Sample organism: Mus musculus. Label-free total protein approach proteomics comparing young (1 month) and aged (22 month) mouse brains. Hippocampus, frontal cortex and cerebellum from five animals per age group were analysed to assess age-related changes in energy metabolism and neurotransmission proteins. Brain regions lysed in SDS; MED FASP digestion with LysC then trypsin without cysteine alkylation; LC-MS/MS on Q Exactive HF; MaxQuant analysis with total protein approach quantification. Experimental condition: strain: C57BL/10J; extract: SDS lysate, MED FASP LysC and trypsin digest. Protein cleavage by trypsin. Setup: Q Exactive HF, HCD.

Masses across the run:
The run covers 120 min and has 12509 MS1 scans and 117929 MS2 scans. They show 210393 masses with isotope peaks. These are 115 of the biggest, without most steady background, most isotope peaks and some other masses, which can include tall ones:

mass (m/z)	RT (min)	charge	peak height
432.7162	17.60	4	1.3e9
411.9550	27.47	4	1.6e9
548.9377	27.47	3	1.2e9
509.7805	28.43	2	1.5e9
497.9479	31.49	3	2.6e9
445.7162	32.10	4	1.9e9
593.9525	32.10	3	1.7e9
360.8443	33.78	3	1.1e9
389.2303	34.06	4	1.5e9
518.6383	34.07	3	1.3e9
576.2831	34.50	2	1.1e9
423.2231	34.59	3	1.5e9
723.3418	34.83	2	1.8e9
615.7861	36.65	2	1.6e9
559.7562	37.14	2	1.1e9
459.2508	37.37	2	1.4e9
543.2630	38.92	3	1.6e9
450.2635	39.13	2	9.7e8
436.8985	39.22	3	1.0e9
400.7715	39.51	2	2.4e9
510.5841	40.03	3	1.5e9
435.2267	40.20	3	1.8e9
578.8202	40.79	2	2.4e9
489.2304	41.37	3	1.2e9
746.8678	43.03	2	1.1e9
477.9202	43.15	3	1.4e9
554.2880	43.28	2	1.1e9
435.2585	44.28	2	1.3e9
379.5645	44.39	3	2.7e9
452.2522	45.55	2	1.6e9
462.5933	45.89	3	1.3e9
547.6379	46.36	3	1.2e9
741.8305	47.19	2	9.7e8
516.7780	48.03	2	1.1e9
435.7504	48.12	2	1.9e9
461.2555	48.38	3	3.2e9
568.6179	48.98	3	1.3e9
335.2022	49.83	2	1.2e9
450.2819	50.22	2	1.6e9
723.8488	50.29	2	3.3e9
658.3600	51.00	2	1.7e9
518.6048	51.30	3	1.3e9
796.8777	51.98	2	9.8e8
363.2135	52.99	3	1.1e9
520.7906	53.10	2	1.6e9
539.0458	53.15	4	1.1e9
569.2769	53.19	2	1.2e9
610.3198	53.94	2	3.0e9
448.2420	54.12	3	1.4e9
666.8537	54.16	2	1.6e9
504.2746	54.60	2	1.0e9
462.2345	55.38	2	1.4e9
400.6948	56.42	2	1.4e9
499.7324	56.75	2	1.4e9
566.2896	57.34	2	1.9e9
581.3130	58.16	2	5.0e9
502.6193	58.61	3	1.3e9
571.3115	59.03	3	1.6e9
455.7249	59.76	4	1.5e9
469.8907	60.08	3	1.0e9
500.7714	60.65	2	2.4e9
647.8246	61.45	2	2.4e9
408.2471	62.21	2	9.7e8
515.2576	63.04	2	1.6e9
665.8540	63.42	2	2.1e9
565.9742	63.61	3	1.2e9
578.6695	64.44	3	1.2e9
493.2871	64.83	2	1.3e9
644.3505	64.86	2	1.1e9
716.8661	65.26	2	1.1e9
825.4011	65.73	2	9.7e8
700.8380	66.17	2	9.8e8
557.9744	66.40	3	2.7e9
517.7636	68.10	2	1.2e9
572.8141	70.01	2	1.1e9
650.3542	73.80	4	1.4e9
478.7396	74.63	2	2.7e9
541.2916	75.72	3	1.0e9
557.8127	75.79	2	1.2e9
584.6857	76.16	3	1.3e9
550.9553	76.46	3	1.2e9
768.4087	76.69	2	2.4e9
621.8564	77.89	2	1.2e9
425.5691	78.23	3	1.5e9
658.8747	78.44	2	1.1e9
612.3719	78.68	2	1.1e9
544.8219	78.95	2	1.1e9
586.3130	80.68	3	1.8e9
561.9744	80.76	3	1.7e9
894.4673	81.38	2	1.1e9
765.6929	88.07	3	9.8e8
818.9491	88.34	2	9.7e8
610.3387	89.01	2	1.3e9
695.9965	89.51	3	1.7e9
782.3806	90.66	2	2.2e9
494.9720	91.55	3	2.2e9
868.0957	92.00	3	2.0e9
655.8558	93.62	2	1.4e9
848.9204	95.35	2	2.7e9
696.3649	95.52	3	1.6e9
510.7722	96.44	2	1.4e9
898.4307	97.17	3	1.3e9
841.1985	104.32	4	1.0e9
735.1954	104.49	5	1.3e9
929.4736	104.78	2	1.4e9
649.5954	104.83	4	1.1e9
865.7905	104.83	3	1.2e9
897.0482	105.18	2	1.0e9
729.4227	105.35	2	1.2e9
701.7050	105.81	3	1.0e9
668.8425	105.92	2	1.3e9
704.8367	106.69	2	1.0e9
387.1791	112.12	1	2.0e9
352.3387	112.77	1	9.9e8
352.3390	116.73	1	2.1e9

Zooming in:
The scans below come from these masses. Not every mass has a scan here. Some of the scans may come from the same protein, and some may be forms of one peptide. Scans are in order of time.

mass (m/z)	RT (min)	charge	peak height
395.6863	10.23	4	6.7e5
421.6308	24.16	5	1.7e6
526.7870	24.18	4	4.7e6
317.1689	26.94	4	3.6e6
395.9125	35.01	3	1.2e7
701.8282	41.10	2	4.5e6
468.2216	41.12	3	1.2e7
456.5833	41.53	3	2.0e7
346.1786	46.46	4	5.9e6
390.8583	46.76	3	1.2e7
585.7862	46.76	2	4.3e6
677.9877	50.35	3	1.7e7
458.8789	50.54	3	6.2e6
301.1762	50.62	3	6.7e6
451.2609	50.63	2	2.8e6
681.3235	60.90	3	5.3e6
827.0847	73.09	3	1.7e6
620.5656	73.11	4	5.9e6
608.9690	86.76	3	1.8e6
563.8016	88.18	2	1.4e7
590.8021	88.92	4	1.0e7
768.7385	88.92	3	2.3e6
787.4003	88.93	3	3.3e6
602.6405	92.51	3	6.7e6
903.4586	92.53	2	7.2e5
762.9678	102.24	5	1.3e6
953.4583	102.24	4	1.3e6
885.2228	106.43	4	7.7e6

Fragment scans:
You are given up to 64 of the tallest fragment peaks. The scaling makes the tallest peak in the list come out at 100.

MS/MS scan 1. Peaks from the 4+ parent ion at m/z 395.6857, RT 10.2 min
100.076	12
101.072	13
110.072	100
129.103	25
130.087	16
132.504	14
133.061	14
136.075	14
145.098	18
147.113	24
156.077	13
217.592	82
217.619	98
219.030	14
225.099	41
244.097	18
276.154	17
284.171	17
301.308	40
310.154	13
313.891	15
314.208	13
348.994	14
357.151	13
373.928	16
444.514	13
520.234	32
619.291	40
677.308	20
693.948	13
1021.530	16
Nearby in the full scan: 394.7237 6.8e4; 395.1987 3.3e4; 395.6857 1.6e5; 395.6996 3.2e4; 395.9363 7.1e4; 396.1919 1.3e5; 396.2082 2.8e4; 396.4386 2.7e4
Rank 1: no peptide assigned

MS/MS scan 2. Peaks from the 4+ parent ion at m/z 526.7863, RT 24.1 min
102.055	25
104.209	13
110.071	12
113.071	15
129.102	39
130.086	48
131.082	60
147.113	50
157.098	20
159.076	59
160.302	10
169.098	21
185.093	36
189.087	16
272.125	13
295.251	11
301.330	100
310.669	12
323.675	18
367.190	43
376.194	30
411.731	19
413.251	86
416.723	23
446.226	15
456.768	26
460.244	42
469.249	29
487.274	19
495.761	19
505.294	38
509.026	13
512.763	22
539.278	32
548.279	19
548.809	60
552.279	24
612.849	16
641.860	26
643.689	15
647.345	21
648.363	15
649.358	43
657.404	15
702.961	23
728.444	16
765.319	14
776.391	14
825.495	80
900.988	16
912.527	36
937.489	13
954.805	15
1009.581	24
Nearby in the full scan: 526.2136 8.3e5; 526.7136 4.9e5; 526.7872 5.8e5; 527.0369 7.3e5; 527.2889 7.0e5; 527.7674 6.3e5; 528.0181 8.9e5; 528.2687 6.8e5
Rank 1: ASPARHTTSVSPSPAGRSPLK - confident, 99%
Peaks accounted for: 147.113 y1 | 657.404 y6 | 728.444 y7 | 825.495 y8 | 413.251 y8(2+) | 912.527 y9 | 456.768 y9(2+) | 1009.581 y10 | 505.294 y10(2+) | 548.809 y11(2+) | 641.860 y13(2+) | 649.358 y19(3+) | 487.274 y19(4+) | 509.026 y20(4+) | 159.076 b2 | 310.669 b6(2+) | 548.279 b11(2+) | 129.102 y1-18 | 130.086 y1-17 | 446.226 b9-18(2+) | 495.761 b10-18(2+) | 539.278 b11-18(2+) | 131.082 a2 | 157.098 internal SP-28 | 169.098 internal PA | 185.093 internal SP | 189.087 internal TS | 272.125 internal SPS | 469.249 internal PAGRS | 110.071 immonium H

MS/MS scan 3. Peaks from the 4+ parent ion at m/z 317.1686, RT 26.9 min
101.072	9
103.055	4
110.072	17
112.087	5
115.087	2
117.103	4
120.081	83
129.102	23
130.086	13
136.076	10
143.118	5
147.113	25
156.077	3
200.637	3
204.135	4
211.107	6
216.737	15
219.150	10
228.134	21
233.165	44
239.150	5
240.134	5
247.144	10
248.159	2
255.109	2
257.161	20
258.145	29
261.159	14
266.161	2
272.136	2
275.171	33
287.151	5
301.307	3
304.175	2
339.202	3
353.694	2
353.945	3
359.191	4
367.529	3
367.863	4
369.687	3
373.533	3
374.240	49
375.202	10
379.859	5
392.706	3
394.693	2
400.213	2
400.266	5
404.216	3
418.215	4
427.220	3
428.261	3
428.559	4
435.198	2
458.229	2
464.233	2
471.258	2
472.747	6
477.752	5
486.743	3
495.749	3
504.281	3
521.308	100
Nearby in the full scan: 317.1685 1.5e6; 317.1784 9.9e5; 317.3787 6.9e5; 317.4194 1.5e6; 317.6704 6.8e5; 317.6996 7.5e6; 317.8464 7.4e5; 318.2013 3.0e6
Rank 1: FRYDRPFHK - confident, 99%
Peaks accounted for: 147.113 y1 | 400.213 y6(2+) | 373.533 y8(3+) | 304.175 b2 | 369.687 b5(2+) | 418.215 b6(2+) | 129.102 y1-18 | 130.086 y1-17 | 266.161 y2-18 | 287.151 b2-17 | 435.198 internal RYD | 110.072 immonium H | 112.087 immonium R-17 | 120.081 immonium F | 136.076 immonium Y

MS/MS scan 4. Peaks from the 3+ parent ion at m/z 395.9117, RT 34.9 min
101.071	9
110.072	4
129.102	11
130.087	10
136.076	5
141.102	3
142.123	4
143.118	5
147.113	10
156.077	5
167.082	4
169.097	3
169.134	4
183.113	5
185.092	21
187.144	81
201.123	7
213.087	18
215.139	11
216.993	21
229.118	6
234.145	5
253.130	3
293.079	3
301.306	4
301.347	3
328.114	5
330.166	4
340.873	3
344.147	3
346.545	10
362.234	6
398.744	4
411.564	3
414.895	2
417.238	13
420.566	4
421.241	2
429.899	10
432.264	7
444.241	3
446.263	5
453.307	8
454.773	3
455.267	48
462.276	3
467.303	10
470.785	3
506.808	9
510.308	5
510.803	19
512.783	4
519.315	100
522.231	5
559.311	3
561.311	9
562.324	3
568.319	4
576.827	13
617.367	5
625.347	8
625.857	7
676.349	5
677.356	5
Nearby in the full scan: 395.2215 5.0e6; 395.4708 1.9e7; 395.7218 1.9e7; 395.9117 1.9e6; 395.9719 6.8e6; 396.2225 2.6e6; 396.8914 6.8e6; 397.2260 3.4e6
Rank 1: TLRRPVPLPH - possible, 55%; something unlisted - possible, 45%
Peaks accounted for: 156.077 y1 | 253.130 y2 | 215.139 b2 | 362.234 b6(2+) | 467.303 b8(2+) | 187.144 a2 | 110.072 immonium H

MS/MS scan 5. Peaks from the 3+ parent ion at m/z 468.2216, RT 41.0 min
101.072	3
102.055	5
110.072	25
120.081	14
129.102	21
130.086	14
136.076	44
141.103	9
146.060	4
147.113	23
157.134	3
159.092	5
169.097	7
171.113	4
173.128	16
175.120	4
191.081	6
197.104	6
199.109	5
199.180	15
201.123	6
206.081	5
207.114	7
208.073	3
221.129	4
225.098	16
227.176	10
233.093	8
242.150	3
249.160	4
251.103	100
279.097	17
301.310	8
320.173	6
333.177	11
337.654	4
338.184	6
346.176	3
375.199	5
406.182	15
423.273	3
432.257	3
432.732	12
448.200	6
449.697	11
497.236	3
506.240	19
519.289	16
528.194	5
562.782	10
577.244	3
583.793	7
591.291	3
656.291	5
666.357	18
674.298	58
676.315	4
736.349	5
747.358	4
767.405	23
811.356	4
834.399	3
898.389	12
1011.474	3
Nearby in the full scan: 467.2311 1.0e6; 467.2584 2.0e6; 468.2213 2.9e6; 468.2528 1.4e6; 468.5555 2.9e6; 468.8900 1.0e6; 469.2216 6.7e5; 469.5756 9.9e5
Rank 1: DYILSHPEDGEK - confident, 99%
Peaks accounted for: 147.113 y1 | 333.177 y3 | 448.200 y4 | 577.244 y5 | 674.298 y6 | 337.654 y6(2+) | 811.356 y7 | 406.182 y7(2+) | 898.389 y8 | 449.697 y8(2+) | 1011.474 y9 | 506.240 y9(2+) | 562.782 y10(2+) | 279.097 b2 | 129.102 y1-18 | 130.086 y1-17 | 656.291 y6-18 | 497.236 y9-18(2+) | 251.103 a2 | 173.128 internal LS-28 | 197.104 internal SH-28 | 199.180 internal IL-28 | 201.123 internal LS | 225.098 internal SH | 227.176 internal IL | 320.173 internal LSH-18 | 338.184 internal LSH | 528.194 internal PEDGE | 102.055 immonium E | 110.072 immonium H | 136.076 immonium Y

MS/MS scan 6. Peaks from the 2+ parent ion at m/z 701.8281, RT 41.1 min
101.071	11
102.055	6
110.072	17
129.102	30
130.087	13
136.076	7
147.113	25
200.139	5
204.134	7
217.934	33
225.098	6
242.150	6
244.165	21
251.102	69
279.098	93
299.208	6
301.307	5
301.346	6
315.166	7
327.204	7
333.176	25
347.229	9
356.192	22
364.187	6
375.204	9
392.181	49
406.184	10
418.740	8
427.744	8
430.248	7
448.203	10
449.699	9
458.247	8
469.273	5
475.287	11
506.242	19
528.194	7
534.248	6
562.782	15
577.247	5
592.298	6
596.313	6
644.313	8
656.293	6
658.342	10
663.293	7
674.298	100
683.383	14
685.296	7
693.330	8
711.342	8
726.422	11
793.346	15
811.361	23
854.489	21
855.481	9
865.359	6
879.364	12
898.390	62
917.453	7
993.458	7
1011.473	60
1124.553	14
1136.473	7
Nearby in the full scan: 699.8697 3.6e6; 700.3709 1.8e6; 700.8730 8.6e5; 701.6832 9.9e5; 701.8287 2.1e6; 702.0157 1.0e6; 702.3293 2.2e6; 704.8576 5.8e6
The same neutral mass as scan 5, in a different charge state and at about the same time. Shared peaks include scan 5's y6, y7, y7(2+), y8, y8(2+), y9, y9(2+) and y10(2+).
Rank 1: DYILSHPEDGEK - confident, 99%
Peaks accounted for: 147.113 y1 | 333.176 y3 | 448.203 y4 | 577.247 y5 | 674.298 y6 | 811.361 y7 | 406.184 y7(2+) | 898.390 y8 | 449.699 y8(2+) | 1011.473 y9 | 506.242 y9(2+) | 1124.553 y10 | 562.782 y10(2+) | 644.313 y11(2+) | 279.098 b2 | 392.181 b3 | 592.298 b5 | 129.102 y1-18 | 130.087 y1-17 | 315.166 y3-18 | 656.293 y6-18 | 793.346 y7-18 | 993.458 y9-18 | 711.342 b6-18 | 251.102 a2 | 364.187 a3 | 225.098 internal SH | 528.194 internal PEDGE | 102.055 immonium E | 110.072 immonium H | 136.076 immonium Y
Probable second peptide in the scan: QLRSGALQIEQSEESDQGK [z=3] - 204.134 y2 | 242.150 b2 | 534.248 y5 | 663.293 y6 | 726.422 b7 | 854.489 b8 | 879.364 y8 | 1136.473 y10

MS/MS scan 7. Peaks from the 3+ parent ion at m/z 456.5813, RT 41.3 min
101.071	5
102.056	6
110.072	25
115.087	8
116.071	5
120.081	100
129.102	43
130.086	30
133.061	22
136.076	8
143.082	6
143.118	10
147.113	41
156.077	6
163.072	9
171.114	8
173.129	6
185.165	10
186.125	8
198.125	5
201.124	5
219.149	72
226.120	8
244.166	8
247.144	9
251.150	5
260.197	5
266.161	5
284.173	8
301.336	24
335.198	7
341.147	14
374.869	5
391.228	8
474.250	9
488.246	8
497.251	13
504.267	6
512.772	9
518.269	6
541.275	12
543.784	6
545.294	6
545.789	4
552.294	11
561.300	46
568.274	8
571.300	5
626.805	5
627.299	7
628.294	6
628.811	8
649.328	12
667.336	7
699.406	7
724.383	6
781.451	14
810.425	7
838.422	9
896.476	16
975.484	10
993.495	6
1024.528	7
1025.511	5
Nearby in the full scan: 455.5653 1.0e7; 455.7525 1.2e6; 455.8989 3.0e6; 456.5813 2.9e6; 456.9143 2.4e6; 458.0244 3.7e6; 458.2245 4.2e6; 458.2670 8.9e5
Rank 1: FVPQDMRPLHK - confident, 99%
Peaks accounted for: 147.113 y1 | 284.173 y2 | 781.451 y6 | 391.228 y6(2+) | 896.476 y7 | 1024.528 y8 | 512.772 y8(2+) | 561.300 y9(2+) | 247.144 b2 | 129.102 y1-18 | 130.086 y1-17 | 266.161 y2-18 | 552.294 y9-18(2+) | 219.149 a2 | 198.125 internal PQ-28 | 226.120 internal PQ | 251.150 internal LH | 341.147 internal PQD | 101.071 immonium Q | 110.072 immonium H | 120.081 immonium F

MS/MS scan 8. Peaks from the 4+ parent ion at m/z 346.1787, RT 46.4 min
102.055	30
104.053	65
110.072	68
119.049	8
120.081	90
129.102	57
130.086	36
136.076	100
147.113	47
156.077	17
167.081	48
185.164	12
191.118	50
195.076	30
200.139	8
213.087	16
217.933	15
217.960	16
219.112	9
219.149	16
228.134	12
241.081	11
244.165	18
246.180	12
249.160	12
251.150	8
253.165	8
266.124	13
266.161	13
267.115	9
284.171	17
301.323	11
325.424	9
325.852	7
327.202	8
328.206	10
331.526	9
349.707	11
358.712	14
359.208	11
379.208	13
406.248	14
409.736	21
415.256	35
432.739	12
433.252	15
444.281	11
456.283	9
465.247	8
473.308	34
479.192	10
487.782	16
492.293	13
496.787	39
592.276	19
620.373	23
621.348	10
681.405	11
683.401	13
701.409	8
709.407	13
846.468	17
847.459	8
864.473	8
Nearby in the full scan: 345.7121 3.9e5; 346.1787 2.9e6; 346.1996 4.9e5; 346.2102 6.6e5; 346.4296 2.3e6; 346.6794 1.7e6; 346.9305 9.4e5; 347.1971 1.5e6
Rank 1: EEMYIRYIHK - confident, 99%
Peaks accounted for: 147.113 y1 | 284.171 y2 | 358.712 y5(2+) | 415.256 y6(2+) | 496.787 y7(2+) | 331.526 y7(3+) | 129.102 y1-18 | 130.086 y1-17 | 266.161 y2-18 | 241.081 b2-18 | 102.055 a1 | 433.252 internal YIR | 104.053 immonium M | 110.072 immonium H | 136.076 immonium Y

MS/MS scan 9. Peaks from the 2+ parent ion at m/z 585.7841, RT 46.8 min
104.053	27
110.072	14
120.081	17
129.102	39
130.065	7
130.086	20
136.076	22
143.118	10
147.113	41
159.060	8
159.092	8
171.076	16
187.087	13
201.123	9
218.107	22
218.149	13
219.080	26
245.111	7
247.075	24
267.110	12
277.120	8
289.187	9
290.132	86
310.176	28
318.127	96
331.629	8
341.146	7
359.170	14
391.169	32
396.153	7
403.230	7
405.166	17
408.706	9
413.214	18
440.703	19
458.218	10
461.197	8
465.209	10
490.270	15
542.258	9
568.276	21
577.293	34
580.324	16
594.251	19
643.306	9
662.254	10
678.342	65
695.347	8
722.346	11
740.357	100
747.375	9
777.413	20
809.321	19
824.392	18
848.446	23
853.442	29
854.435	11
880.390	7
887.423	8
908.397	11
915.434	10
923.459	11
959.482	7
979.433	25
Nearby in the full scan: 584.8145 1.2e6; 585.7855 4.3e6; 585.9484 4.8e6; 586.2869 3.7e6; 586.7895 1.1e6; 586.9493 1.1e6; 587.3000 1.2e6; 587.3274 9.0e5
Rank 1: MWIPTEHEK - confident, 99%
Peaks accounted for: 147.113 y1 | 413.214 y3 | 542.258 y4 | 643.306 y5 | 740.357 y6 | 853.442 y7 | 318.127 b2 | 129.102 y1-18 | 130.086 y1-17 | 722.346 y6-18 | 290.132 a2 | 396.153 internal EHE | 465.209 internal PTEH | 594.251 internal PTEHE | 104.053 immonium M | 110.072 immonium H | 159.092 immonium W

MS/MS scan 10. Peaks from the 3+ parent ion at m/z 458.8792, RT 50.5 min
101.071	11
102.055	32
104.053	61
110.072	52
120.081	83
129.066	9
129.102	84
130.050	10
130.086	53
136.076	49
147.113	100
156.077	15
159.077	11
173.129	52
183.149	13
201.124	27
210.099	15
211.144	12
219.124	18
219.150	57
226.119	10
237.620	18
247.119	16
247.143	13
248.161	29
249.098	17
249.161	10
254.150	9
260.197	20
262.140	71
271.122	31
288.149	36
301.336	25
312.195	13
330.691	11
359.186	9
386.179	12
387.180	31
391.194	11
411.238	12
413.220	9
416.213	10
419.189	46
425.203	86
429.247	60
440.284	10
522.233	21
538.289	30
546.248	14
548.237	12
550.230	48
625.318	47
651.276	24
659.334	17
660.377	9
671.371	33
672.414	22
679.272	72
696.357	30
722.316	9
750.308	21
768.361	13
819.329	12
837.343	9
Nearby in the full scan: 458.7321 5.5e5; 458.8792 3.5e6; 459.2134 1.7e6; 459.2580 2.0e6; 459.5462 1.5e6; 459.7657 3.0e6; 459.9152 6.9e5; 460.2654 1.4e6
Rank 1: MRMMEASLYDK - confident, 99%
Peaks accounted for: 147.113 y1 | 262.140 y2 | 425.203 y3 | 538.289 y4 | 625.318 y5 | 696.357 y6 | 288.149 b2 | 419.189 b3 | 210.099 b3(2+) | 550.230 b4 | 679.272 b5 | 750.308 b6 | 837.343 b7 | 129.102 y1-18 | 130.086 y1-17 | 271.122 b2-17 | 819.329 b7-18 | 391.194 a3 | 522.233 a4 | 651.276 a5 | 722.316 a6 | 159.077 internal AS | 173.129 internal SL-28 | 201.124 internal SL | 102.055 immonium E | 104.053 immonium M | 136.076 immonium Y

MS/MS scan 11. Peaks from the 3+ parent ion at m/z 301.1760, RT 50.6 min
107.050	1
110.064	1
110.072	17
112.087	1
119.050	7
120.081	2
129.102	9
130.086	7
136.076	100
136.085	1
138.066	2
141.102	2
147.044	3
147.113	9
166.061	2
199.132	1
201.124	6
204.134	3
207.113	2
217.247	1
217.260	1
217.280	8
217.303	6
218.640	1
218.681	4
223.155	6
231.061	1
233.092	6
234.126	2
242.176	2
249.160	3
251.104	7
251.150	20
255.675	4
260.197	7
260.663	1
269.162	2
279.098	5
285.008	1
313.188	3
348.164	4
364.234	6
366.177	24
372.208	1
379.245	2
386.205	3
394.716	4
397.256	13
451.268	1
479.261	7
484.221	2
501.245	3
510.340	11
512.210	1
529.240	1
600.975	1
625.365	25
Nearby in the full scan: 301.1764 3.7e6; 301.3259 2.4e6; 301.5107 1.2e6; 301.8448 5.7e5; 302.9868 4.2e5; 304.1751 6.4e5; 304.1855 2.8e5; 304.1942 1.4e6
Rank 1: LYDLHLK - confident, 99%
Peaks accounted for: 147.113 y1 | 260.197 y2 | 397.256 y3 | 199.132 y3(2+) | 510.340 y4 | 255.675 y4(2+) | 625.365 y5 | 313.188 y5(2+) | 394.716 y6(2+) | 129.102 y1-18 | 130.086 y1-17 | 379.245 y3-18 | 386.205 y6-17(2+) | 249.160 a2 | 223.155 internal LH-28 | 251.104 internal YD-28 | 251.150 internal LH | 279.098 internal YD | 364.234 internal LHL | 366.177 internal DLH | 479.261 internal DLHL | 529.240 internal YDLH | 110.072 immonium H | 136.076 immonium Y

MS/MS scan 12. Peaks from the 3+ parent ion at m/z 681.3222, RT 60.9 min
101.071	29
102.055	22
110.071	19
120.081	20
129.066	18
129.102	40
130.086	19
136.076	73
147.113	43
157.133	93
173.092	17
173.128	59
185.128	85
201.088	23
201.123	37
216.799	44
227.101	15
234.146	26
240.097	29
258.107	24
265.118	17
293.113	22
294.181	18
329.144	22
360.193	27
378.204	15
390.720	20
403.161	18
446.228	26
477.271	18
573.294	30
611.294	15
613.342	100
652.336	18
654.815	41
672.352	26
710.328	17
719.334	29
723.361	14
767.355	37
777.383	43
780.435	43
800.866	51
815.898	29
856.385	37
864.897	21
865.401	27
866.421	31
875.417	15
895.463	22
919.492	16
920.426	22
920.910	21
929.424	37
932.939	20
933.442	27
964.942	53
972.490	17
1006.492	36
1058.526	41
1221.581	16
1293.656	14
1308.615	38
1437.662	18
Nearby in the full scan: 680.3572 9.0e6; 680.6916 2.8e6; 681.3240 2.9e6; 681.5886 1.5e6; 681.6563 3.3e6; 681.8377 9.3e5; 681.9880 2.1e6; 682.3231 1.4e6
Rank 1: IAEQYESYYDYRNLSK - confident, 99%
Peaks accounted for: 147.113 y1 | 234.146 y2 | 780.435 y6 | 390.720 y6(2+) | 895.463 y7 | 1058.526 y8 | 1221.581 y9 | 611.294 y9(2+) | 1308.615 y10 | 654.815 y10(2+) | 1437.662 y11 | 719.334 y11(2+) | 800.866 y12(2+) | 864.897 y13(2+) | 929.424 y14(2+) | 964.942 y15(2+) | 185.128 b2 | 129.102 y1-18 | 130.086 y1-17 | 710.328 y11-18(2+) | 856.385 y13-17(2+) | 920.910 y14-17(2+) | 157.133 a2 | 173.092 internal AE-28 | 173.128 internal LS-28 | 201.088 internal AE | 201.123 internal LS | 240.097 internal EQ-18 | 258.107 internal EQ | 265.118 internal YE-28 | 293.113 internal YE | 329.144 internal AEQ | 101.071 immonium Q | 102.055 immonium E | 136.076 immonium Y | 865.401 y13(2+) isotope

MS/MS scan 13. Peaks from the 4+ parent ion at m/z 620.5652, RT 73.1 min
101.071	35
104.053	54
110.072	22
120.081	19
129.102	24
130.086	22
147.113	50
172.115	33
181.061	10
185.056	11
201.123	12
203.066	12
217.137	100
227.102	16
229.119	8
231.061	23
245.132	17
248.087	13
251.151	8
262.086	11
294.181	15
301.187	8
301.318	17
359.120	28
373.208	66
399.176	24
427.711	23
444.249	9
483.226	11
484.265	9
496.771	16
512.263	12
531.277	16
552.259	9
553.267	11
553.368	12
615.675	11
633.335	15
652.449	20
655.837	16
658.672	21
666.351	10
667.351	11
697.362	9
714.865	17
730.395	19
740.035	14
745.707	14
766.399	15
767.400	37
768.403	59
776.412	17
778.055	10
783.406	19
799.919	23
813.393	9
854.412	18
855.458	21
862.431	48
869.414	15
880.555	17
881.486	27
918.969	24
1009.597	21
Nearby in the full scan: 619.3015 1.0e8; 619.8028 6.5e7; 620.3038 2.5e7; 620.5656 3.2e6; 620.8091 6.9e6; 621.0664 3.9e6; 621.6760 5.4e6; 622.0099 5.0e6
Rank 1: MLFNHIGDGALPRSDPNLSAPEK - confident, 99%
Peaks accounted for: 147.113 y1 | 373.208 y3 | 444.249 y4 | 531.277 y5 | 855.458 y8 | 655.837 y12(2+) | 776.412 y15(2+) | 862.431 y17(2+) | 918.969 y18(2+) | 658.672 y19(3+) | 745.707 y21(3+) | 783.406 y22(3+) | 245.132 b2 | 129.102 y1-18 | 130.086 y1-17 | 767.400 y15-18(2+) | 217.137 a2 | 185.056 internal SD-18 | 201.123 internal LS | 203.066 internal SD | 227.102 internal PE | 251.151 internal HI | 399.176 internal FNH | 512.263 internal LFNH | 104.053 immonium M | 110.072 immonium H | 120.081 immonium F

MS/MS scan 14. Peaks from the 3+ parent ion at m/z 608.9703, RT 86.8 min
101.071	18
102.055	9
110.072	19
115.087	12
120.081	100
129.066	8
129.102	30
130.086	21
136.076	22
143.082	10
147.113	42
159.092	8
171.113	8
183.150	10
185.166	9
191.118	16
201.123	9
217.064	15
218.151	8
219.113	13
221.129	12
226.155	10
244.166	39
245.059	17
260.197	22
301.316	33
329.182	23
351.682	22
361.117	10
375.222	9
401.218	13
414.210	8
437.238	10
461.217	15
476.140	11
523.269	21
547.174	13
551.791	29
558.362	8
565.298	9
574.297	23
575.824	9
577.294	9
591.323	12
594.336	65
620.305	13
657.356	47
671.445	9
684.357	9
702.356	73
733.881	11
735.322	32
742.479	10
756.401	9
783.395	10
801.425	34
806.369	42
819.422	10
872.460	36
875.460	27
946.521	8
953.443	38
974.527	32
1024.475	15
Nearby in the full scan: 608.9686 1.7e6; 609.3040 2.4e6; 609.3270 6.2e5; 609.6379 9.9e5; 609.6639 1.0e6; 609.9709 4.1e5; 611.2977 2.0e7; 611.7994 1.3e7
Rank 1: HPPELQVAFADCAADIK - confident, 99%
Peaks accounted for: 147.113 y1 | 260.197 y2 | 375.222 y3 | 620.305 y6 | 806.369 y8 | 953.443 y9 | 1024.475 y10 | 461.217 b4 | 574.297 b5 | 702.356 b6 | 351.682 b6(2+) | 801.425 b7 | 401.218 b7(2+) | 872.460 b8 | 129.102 y1-18 | 130.086 y1-17 | 115.087 internal AA-28 | 143.082 internal AA | 171.113 internal VA | 191.118 internal AF-28 | 219.113 internal AF | 361.117 internal ADCA | 437.238 internal PPEL | 565.298 internal PPELQ | 101.071 immonium Q | 102.055 immonium E | 110.072 immonium H | 120.081 immonium F

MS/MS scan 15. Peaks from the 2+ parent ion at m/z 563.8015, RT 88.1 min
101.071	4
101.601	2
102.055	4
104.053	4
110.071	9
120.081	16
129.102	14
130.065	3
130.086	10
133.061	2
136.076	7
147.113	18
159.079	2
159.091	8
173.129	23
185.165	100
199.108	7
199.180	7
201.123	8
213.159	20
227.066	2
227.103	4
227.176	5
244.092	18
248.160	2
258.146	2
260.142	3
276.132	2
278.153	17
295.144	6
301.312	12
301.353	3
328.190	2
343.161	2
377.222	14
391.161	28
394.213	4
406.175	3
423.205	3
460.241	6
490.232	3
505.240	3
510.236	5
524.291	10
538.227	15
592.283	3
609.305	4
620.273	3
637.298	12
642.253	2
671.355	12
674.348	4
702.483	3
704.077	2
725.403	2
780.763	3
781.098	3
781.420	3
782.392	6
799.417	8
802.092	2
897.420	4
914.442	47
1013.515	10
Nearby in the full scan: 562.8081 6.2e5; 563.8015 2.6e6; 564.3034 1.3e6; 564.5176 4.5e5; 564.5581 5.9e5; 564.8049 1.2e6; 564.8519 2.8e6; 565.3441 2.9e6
Rank 1: LVDQFFVMK - confident, 99%
Peaks accounted for: 147.113 y1 | 278.153 y2 | 377.222 y3 | 524.291 y4 | 671.355 y5 | 799.417 y6 | 914.442 y7 | 1013.515 y8 | 213.159 b2 | 328.190 b3 | 129.102 y1-18 | 130.086 y1-17 | 260.142 y2-18 | 782.392 y6-17 | 897.420 y7-17 | 185.165 a2 | 244.092 internal DQ | 276.132 internal QF | 295.144 internal FF | 343.161 internal VDQ | 391.161 internal DQF | 394.213 internal FFV | 423.205 internal QFF | 490.232 internal VDQF | 538.227 internal DQFF | 101.071 immonium Q | 104.053 immonium M | 120.081 immonium F

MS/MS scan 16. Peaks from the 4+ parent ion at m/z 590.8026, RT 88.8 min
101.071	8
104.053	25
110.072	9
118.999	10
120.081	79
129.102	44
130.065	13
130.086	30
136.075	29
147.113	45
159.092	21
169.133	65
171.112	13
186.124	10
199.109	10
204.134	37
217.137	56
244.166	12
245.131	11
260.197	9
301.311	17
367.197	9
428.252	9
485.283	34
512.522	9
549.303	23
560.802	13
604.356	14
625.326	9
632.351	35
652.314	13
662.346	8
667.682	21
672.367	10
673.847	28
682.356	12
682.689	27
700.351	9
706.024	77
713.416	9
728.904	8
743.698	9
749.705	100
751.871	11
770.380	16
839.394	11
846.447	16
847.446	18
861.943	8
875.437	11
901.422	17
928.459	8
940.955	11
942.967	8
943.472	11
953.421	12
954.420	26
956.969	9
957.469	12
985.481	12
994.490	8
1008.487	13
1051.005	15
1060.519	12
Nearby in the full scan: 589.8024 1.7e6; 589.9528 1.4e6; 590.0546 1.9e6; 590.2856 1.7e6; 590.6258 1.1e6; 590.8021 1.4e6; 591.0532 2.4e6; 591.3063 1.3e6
Rank 1: IMDQQRLEPEFFRVGFYGK - confident, 99%
Peaks accounted for: 147.113 y1 | 204.134 y2 | 367.197 y3 | 560.802 y9(2+) | 625.326 y10(2+) | 673.847 y11(2+) | 667.682 y16(3+) | 706.024 y17(3+) | 749.705 y18(3+) | 245.131 b2 | 129.102 y1-18 | 130.086 y1-17 | 186.124 y2-18 | 217.137 a2 | 101.071 immonium Q | 104.053 immonium M | 120.081 immonium F | 136.075 immonium Y

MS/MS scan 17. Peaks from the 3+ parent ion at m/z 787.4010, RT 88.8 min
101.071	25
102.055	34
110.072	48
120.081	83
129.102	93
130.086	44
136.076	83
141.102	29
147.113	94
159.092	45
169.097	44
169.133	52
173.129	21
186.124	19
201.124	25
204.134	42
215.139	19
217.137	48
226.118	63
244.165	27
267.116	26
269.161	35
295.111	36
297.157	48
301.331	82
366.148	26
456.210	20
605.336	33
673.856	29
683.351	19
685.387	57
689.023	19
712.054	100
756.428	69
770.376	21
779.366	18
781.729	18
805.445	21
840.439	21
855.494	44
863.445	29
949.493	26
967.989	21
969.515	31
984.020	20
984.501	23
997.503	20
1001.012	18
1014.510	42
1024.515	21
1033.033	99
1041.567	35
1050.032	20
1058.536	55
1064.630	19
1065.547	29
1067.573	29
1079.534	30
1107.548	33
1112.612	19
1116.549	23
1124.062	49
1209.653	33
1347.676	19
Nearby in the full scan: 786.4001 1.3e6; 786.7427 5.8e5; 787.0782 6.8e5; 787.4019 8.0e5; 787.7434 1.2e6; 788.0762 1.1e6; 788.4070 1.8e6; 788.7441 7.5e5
The same neutral mass as scan 16, in a different charge state and at about the same time. Shared peaks include scan 16's y1, y2 and y11(2+).
Rank 1: IMDQQRLEPEFFRVGFYGK - probable, 90%
Peaks accounted for: 147.113 y1 | 204.134 y2 | 673.856 y11(2+) | 1001.012 y16(2+) | 1058.536 y17(2+) | 1124.062 y18(2+) | 1014.510 b8 | 997.503 b16(2+) | 1107.548 b18(2+) | 129.102 y1-18 | 130.086 y1-17 | 186.124 y2-18 | 1050.032 y17-17(2+) | 217.137 a2 | 781.729 precursor-17(3+) | 101.071 immonium Q | 102.055 immonium E | 120.081 immonium F | 136.076 immonium Y

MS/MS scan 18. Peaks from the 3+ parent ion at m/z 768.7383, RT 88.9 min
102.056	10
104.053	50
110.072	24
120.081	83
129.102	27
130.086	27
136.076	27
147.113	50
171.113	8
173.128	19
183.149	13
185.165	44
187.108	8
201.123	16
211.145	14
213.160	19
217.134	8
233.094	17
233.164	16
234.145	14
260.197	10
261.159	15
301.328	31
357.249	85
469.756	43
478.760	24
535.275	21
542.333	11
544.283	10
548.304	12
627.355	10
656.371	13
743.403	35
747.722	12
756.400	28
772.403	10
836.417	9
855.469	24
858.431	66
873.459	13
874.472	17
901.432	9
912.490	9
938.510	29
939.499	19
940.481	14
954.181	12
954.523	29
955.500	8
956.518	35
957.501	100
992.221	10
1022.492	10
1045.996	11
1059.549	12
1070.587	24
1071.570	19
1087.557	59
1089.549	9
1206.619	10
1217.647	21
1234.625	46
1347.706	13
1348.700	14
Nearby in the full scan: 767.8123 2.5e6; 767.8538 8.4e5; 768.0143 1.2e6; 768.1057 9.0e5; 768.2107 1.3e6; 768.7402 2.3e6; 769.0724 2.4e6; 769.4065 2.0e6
Rank 1: SVARNVEVTMFIVDSNGQPLK - confident, 99%
Peaks accounted for: 147.113 y1 | 260.197 y2 | 357.249 y3 | 542.333 y5 | 656.371 y6 | 743.403 y7 | 858.431 y8 | 957.501 y9 | 1070.587 y10 | 1217.647 y11 | 1348.700 y12 | 1059.549 y19(2+) | 187.108 b2 | 627.355 b6 | 756.400 b7 | 855.469 b8 | 956.518 b9 | 478.760 b9(2+) | 1087.557 b10 | 544.283 b10(2+) | 1234.625 b11 | 1347.706 b12 | 129.102 y1-18 | 130.086 y1-17 | 940.481 y9-17 | 938.510 b9-18 | 939.499 b9-17 | 469.756 b9-18(2+) | 535.275 b10-18(2+) | 772.403 b14-18(2+) | 171.113 internal VA | 173.128 internal VT-28 | 183.149 internal PL-28 | 185.165 internal IV-28 | 201.123 internal VT | 211.145 internal PL | 213.160 internal IV | 233.094 internal TM | 233.164 internal FI-28 | 261.159 internal FI | 102.056 immonium E | 104.053 immonium M | 120.081 immonium F

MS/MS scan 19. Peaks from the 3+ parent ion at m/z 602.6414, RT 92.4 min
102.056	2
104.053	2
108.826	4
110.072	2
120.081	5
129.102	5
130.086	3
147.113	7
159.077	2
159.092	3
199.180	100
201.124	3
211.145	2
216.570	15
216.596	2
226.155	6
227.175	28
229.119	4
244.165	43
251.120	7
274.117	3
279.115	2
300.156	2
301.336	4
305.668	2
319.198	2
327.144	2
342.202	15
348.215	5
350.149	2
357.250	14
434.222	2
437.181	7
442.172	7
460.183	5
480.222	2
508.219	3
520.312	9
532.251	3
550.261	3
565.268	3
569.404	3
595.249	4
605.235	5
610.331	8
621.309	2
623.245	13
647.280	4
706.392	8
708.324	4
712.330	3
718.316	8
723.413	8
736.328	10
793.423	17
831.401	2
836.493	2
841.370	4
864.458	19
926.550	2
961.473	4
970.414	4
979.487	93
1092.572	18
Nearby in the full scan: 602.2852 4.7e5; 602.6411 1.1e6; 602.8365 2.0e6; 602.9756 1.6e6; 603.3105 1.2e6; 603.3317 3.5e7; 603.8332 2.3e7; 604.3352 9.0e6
Rank 1: IPRNELLEEFMDTAK - probable, 90%
Peaks accounted for: 147.113 y1 | 319.198 y3 | 434.222 y4 | 565.268 y5 | 712.330 y6 | 841.370 y7 | 970.414 y8 | 211.145 b2 | 610.331 b5 | 305.668 b5(2+) | 723.413 b6 | 836.493 b7 | 129.102 y1-18 | 130.086 y1-17 | 201.124 y2-17 | 706.392 b6-17 | 102.056 immonium E | 104.053 immonium M | 120.081 immonium F
Probable second peptide in the scan: LLDASWYLPK [z=2] - 227.175 b2 | 244.165 y2 | 342.202 b3 | 357.250 y3 | 520.312 y4 | 793.423 y6 | 864.458 y7 | 979.487 y8 | 1092.572 y9

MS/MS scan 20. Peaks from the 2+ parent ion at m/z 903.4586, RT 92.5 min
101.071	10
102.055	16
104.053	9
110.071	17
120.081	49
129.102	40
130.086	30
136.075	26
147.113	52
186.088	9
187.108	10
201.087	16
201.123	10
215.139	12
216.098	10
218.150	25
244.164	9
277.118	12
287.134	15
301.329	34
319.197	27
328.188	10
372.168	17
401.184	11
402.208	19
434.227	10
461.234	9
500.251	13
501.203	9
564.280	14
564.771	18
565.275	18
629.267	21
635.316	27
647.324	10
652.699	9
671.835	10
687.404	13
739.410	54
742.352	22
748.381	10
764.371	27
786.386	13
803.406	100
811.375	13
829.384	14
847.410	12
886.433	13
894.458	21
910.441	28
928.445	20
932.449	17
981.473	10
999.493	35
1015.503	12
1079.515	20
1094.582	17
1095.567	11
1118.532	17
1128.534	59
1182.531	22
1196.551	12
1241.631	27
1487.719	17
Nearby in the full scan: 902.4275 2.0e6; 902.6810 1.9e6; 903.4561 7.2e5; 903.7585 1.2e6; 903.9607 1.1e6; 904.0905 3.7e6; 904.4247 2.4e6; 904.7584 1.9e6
The same neutral mass as scan 19, at another charge and at about the same time. Shared peaks include that scan's y1, y3 and y4.
Rank 1: IPRNELLEEFMDTAK - probable, 90%
Peaks accounted for: 147.113 y1 | 218.150 y2 | 319.197 y3 | 434.227 y4 | 1094.582 b9 | 1487.719 b12 | 129.102 y1-18 | 130.086 y1-17 | 201.123 y2-17 | 894.458 precursor-18(2+) | 102.055 immonium E | 104.053 immonium M | 120.081 immonium F
Probable second peptide in the scan: AYHEQLSVAEITNACFEPANQM[Oxidation]VK [z=3] - 372.168 b3 | 629.267 b5 | 635.316 y5 | 742.352 b6 | 803.406 y7 | 829.384 b7 | 932.449 y8 | 999.493 b9 | 1079.515 y9 | 1128.534 b10 | 1182.531 y10

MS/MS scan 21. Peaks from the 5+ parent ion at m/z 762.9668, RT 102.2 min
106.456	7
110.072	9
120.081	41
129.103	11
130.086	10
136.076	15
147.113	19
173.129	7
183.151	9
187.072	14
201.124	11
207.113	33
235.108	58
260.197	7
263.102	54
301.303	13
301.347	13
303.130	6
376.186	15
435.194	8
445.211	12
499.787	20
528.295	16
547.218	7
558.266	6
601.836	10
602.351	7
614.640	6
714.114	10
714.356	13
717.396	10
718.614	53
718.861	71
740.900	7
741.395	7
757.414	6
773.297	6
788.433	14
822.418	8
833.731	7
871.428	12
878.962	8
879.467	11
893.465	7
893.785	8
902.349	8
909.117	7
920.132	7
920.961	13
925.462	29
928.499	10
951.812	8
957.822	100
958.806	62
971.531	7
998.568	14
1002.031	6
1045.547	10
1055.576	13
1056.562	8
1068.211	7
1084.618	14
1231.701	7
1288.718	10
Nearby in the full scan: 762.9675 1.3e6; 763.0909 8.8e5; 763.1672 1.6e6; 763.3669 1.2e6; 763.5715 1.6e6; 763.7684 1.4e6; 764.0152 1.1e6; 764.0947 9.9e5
Rank 1: DFISFGSGEPPASEYHSFVLYHNNSPRWSELLK - probable, 90%
Peaks accounted for: 147.113 y1 | 260.197 y2 | 740.900 y12(2+) | 822.418 y13(2+) | 878.962 y14(2+) | 928.499 y15(2+) | 1002.031 y16(2+) | 1045.547 y17(2+) | 925.462 y23(3+) | 957.822 y24(3+) | 263.102 b2 | 376.186 b3 | 129.103 y1-18 | 130.086 y1-17 | 757.414 y6-18 | 445.211 b4-18 | 235.108 a2 | 173.129 internal IS-28 | 187.072 internal GE | 201.124 internal IS | 110.072 immonium H | 120.081 immonium F | 136.076 immonium Y | 741.395 y12(2+) isotope | 879.467 y14(2+) isotope
Probable second peptide in the scan: EAGFLRPVTIFGPIADVAREK [z=3] - 717.396 y6 | 788.433 y7 | 971.531 b9 | 998.568 y9 | 1084.618 b10

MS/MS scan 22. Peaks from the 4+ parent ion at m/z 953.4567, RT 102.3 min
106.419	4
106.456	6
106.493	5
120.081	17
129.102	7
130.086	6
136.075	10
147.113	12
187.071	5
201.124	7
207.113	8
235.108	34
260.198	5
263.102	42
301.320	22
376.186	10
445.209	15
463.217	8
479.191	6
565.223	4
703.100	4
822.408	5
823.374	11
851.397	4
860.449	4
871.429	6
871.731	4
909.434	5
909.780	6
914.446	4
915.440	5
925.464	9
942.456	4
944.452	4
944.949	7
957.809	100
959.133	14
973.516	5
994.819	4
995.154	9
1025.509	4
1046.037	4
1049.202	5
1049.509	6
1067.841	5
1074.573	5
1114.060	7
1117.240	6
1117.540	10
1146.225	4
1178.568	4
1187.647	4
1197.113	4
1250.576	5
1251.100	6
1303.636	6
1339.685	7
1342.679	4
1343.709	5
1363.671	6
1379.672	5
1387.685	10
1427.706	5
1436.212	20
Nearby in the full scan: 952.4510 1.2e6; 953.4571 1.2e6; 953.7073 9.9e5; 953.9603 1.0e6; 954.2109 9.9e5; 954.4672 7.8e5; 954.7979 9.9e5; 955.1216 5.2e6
The same neutral mass as scan 21, at another charge and at about the same time. Shared peaks include scan 21's b2, b3, y1, y2, y13(2+), y23(3+) and y24(3+).
Rank 1: DFISFGSGEPPASEYHSFVLYHNNSPRWSELLK - probable, 90%
Peaks accounted for: 147.113 y1 | 260.198 y2 | 1343.709 y11 | 822.408 y13(2+) | 1114.060 y18(2+) | 1303.636 y21(2+) | 1387.685 y23(2+) | 925.464 y23(3+) | 1436.212 y24(2+) | 957.809 y24(3+) | 1067.841 y28(3+) | 263.102 b2 | 376.186 b3 | 463.217 b4 | 823.374 b22(3+) | 129.102 y1-18 | 130.086 y1-17 | 1251.100 y20-18(2+) | 1427.706 y24-17(2+) | 445.209 b4-18 | 235.108 a2 | 187.071 internal GE | 201.124 internal IS | 120.081 immonium F | 136.075 immonium Y

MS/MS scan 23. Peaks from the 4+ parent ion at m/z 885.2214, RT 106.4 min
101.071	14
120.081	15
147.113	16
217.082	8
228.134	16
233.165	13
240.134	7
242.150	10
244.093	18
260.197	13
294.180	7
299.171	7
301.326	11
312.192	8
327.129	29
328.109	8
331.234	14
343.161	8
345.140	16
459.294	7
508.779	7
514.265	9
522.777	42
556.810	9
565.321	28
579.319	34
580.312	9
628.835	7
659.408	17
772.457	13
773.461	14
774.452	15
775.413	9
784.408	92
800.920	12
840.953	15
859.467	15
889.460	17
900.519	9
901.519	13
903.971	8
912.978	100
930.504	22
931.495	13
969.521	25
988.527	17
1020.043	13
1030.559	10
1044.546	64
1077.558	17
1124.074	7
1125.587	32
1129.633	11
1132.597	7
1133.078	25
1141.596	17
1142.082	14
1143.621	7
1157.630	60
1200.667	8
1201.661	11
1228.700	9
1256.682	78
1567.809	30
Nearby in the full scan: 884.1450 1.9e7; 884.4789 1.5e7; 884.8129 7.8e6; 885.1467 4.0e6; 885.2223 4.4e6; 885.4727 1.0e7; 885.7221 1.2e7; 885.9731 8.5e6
Rank 1: LFDVREVANLVQDTLGSLPTIMHVDDSLQAIK - confident, 99%
Peaks accounted for: 147.113 y1 | 260.197 y2 | 331.234 y3 | 459.294 y4 | 659.408 y6 | 889.460 y8 | 988.527 y9 | 1125.587 y10 | 1567.809 y14 | 784.408 y14(2+) | 840.953 y15(2+) | 912.978 y17(2+) | 969.521 y18(2+) | 1020.043 y19(2+) | 1077.558 y20(2+) | 1141.596 y21(2+) | 859.467 b7 | 930.504 b8 | 1044.546 b9 | 522.777 b9(2+) | 1157.630 b10 | 579.319 b10(2+) | 800.920 b14(2+) | 903.971 y17-18(2+) | 1133.078 y21-17(2+) | 514.265 b9-17(2+) | 233.165 a2 | 1129.633 a10 | 217.082 internal DT | 228.134 internal NL | 242.150 internal LQ | 244.093 internal QD | 294.180 internal LPT-18 | 299.171 internal ANL | 312.192 internal LPT | 327.129 internal QDT-18 | 343.161 internal VQD | 345.140 internal QDT | 101.071 immonium Q | 120.081 immonium F

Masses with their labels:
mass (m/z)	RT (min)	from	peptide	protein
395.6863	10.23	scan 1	unassigned	-
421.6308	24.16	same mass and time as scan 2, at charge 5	ASPARHTTSVSPSPAGRSPLK	Dock4
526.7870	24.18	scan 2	ASPARHTTSVSPSPAGRSPLK	Dock4
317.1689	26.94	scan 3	FRYDRPFHK	Dock4 (or a close relative)
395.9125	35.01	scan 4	TLRRPVPLPH (uncertain)	Dock4, if the peptide is right
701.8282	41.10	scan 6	DYILSHPEDGEK	Dock4
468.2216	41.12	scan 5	DYILSHPEDGEK	Dock4
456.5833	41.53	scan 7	FVPQDMRPLHK	Dock4
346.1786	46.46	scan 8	EEMYIRYIHK	Dock4 (or a close relative)
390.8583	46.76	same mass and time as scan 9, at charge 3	MWIPTEHEK	Dock4
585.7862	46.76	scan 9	MWIPTEHEK	Dock4
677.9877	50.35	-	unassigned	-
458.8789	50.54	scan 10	MRMMEASLYDK	Dock4
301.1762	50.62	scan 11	LYDLHLK	Dock4
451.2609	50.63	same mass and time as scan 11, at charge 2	LYDLHLK	Dock4
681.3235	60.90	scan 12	IAEQYESYYDYRNLSK	Dock4
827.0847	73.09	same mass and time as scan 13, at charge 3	MLFNHIGDGALPRSDPNLSAPEK	Dock4
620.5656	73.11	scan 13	MLFNHIGDGALPRSDPNLSAPEK	Dock4
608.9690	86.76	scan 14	HPPELQVAFADCAADIK	Ptcd3
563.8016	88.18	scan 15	LVDQFFVMK	Dock4
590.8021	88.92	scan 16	IMDQQRLEPEFFRVGFYGK	Dock4
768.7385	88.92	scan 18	SVARNVEVTMFIVDSNGQPLK	Dock4
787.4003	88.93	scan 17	IMDQQRLEPEFFRVGFYGK	Dock4
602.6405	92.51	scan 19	IPRNELLEEFMDTAK	Ptcd3
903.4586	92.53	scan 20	IPRNELLEEFMDTAK	Ptcd3
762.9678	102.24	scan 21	DFISFGSGEPPASEYHSFVLYHNNSPRWSELLK	Dock4
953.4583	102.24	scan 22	DFISFGSGEPPASEYHSFVLYHNNSPRWSELLK	Dock4
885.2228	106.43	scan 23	LFDVREVANLVQDTLGSLPTIMHVDDSLQAIK	Dock4

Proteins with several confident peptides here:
- Scans 2, 3, 5, 6, 7, 8, 9, 10, 11, 12, 13, 15, 16, 17, 18, 21, 22 and 23: 15 peptides of Dedicator of cytokinesis protein 4 (Dock4, P59764). These scans cover residues 1-9, 419-472, 777-808, 1205-1221, 1288-1333, 1425-1433, 1537-1548, 1573-1583, 1585-1593, 1746-1768 and 1807-1827 of its 1978 residues. 2 of the peptides could also come from a close relative. Scan 4 may belong here too.
- Scans 14, 19 and 20: 2 peptides of Small ribosomal subunit protein mS39 (Ptcd3, Q14C51). These scans cover residues 540-556 and 605-619 of its 685 residues.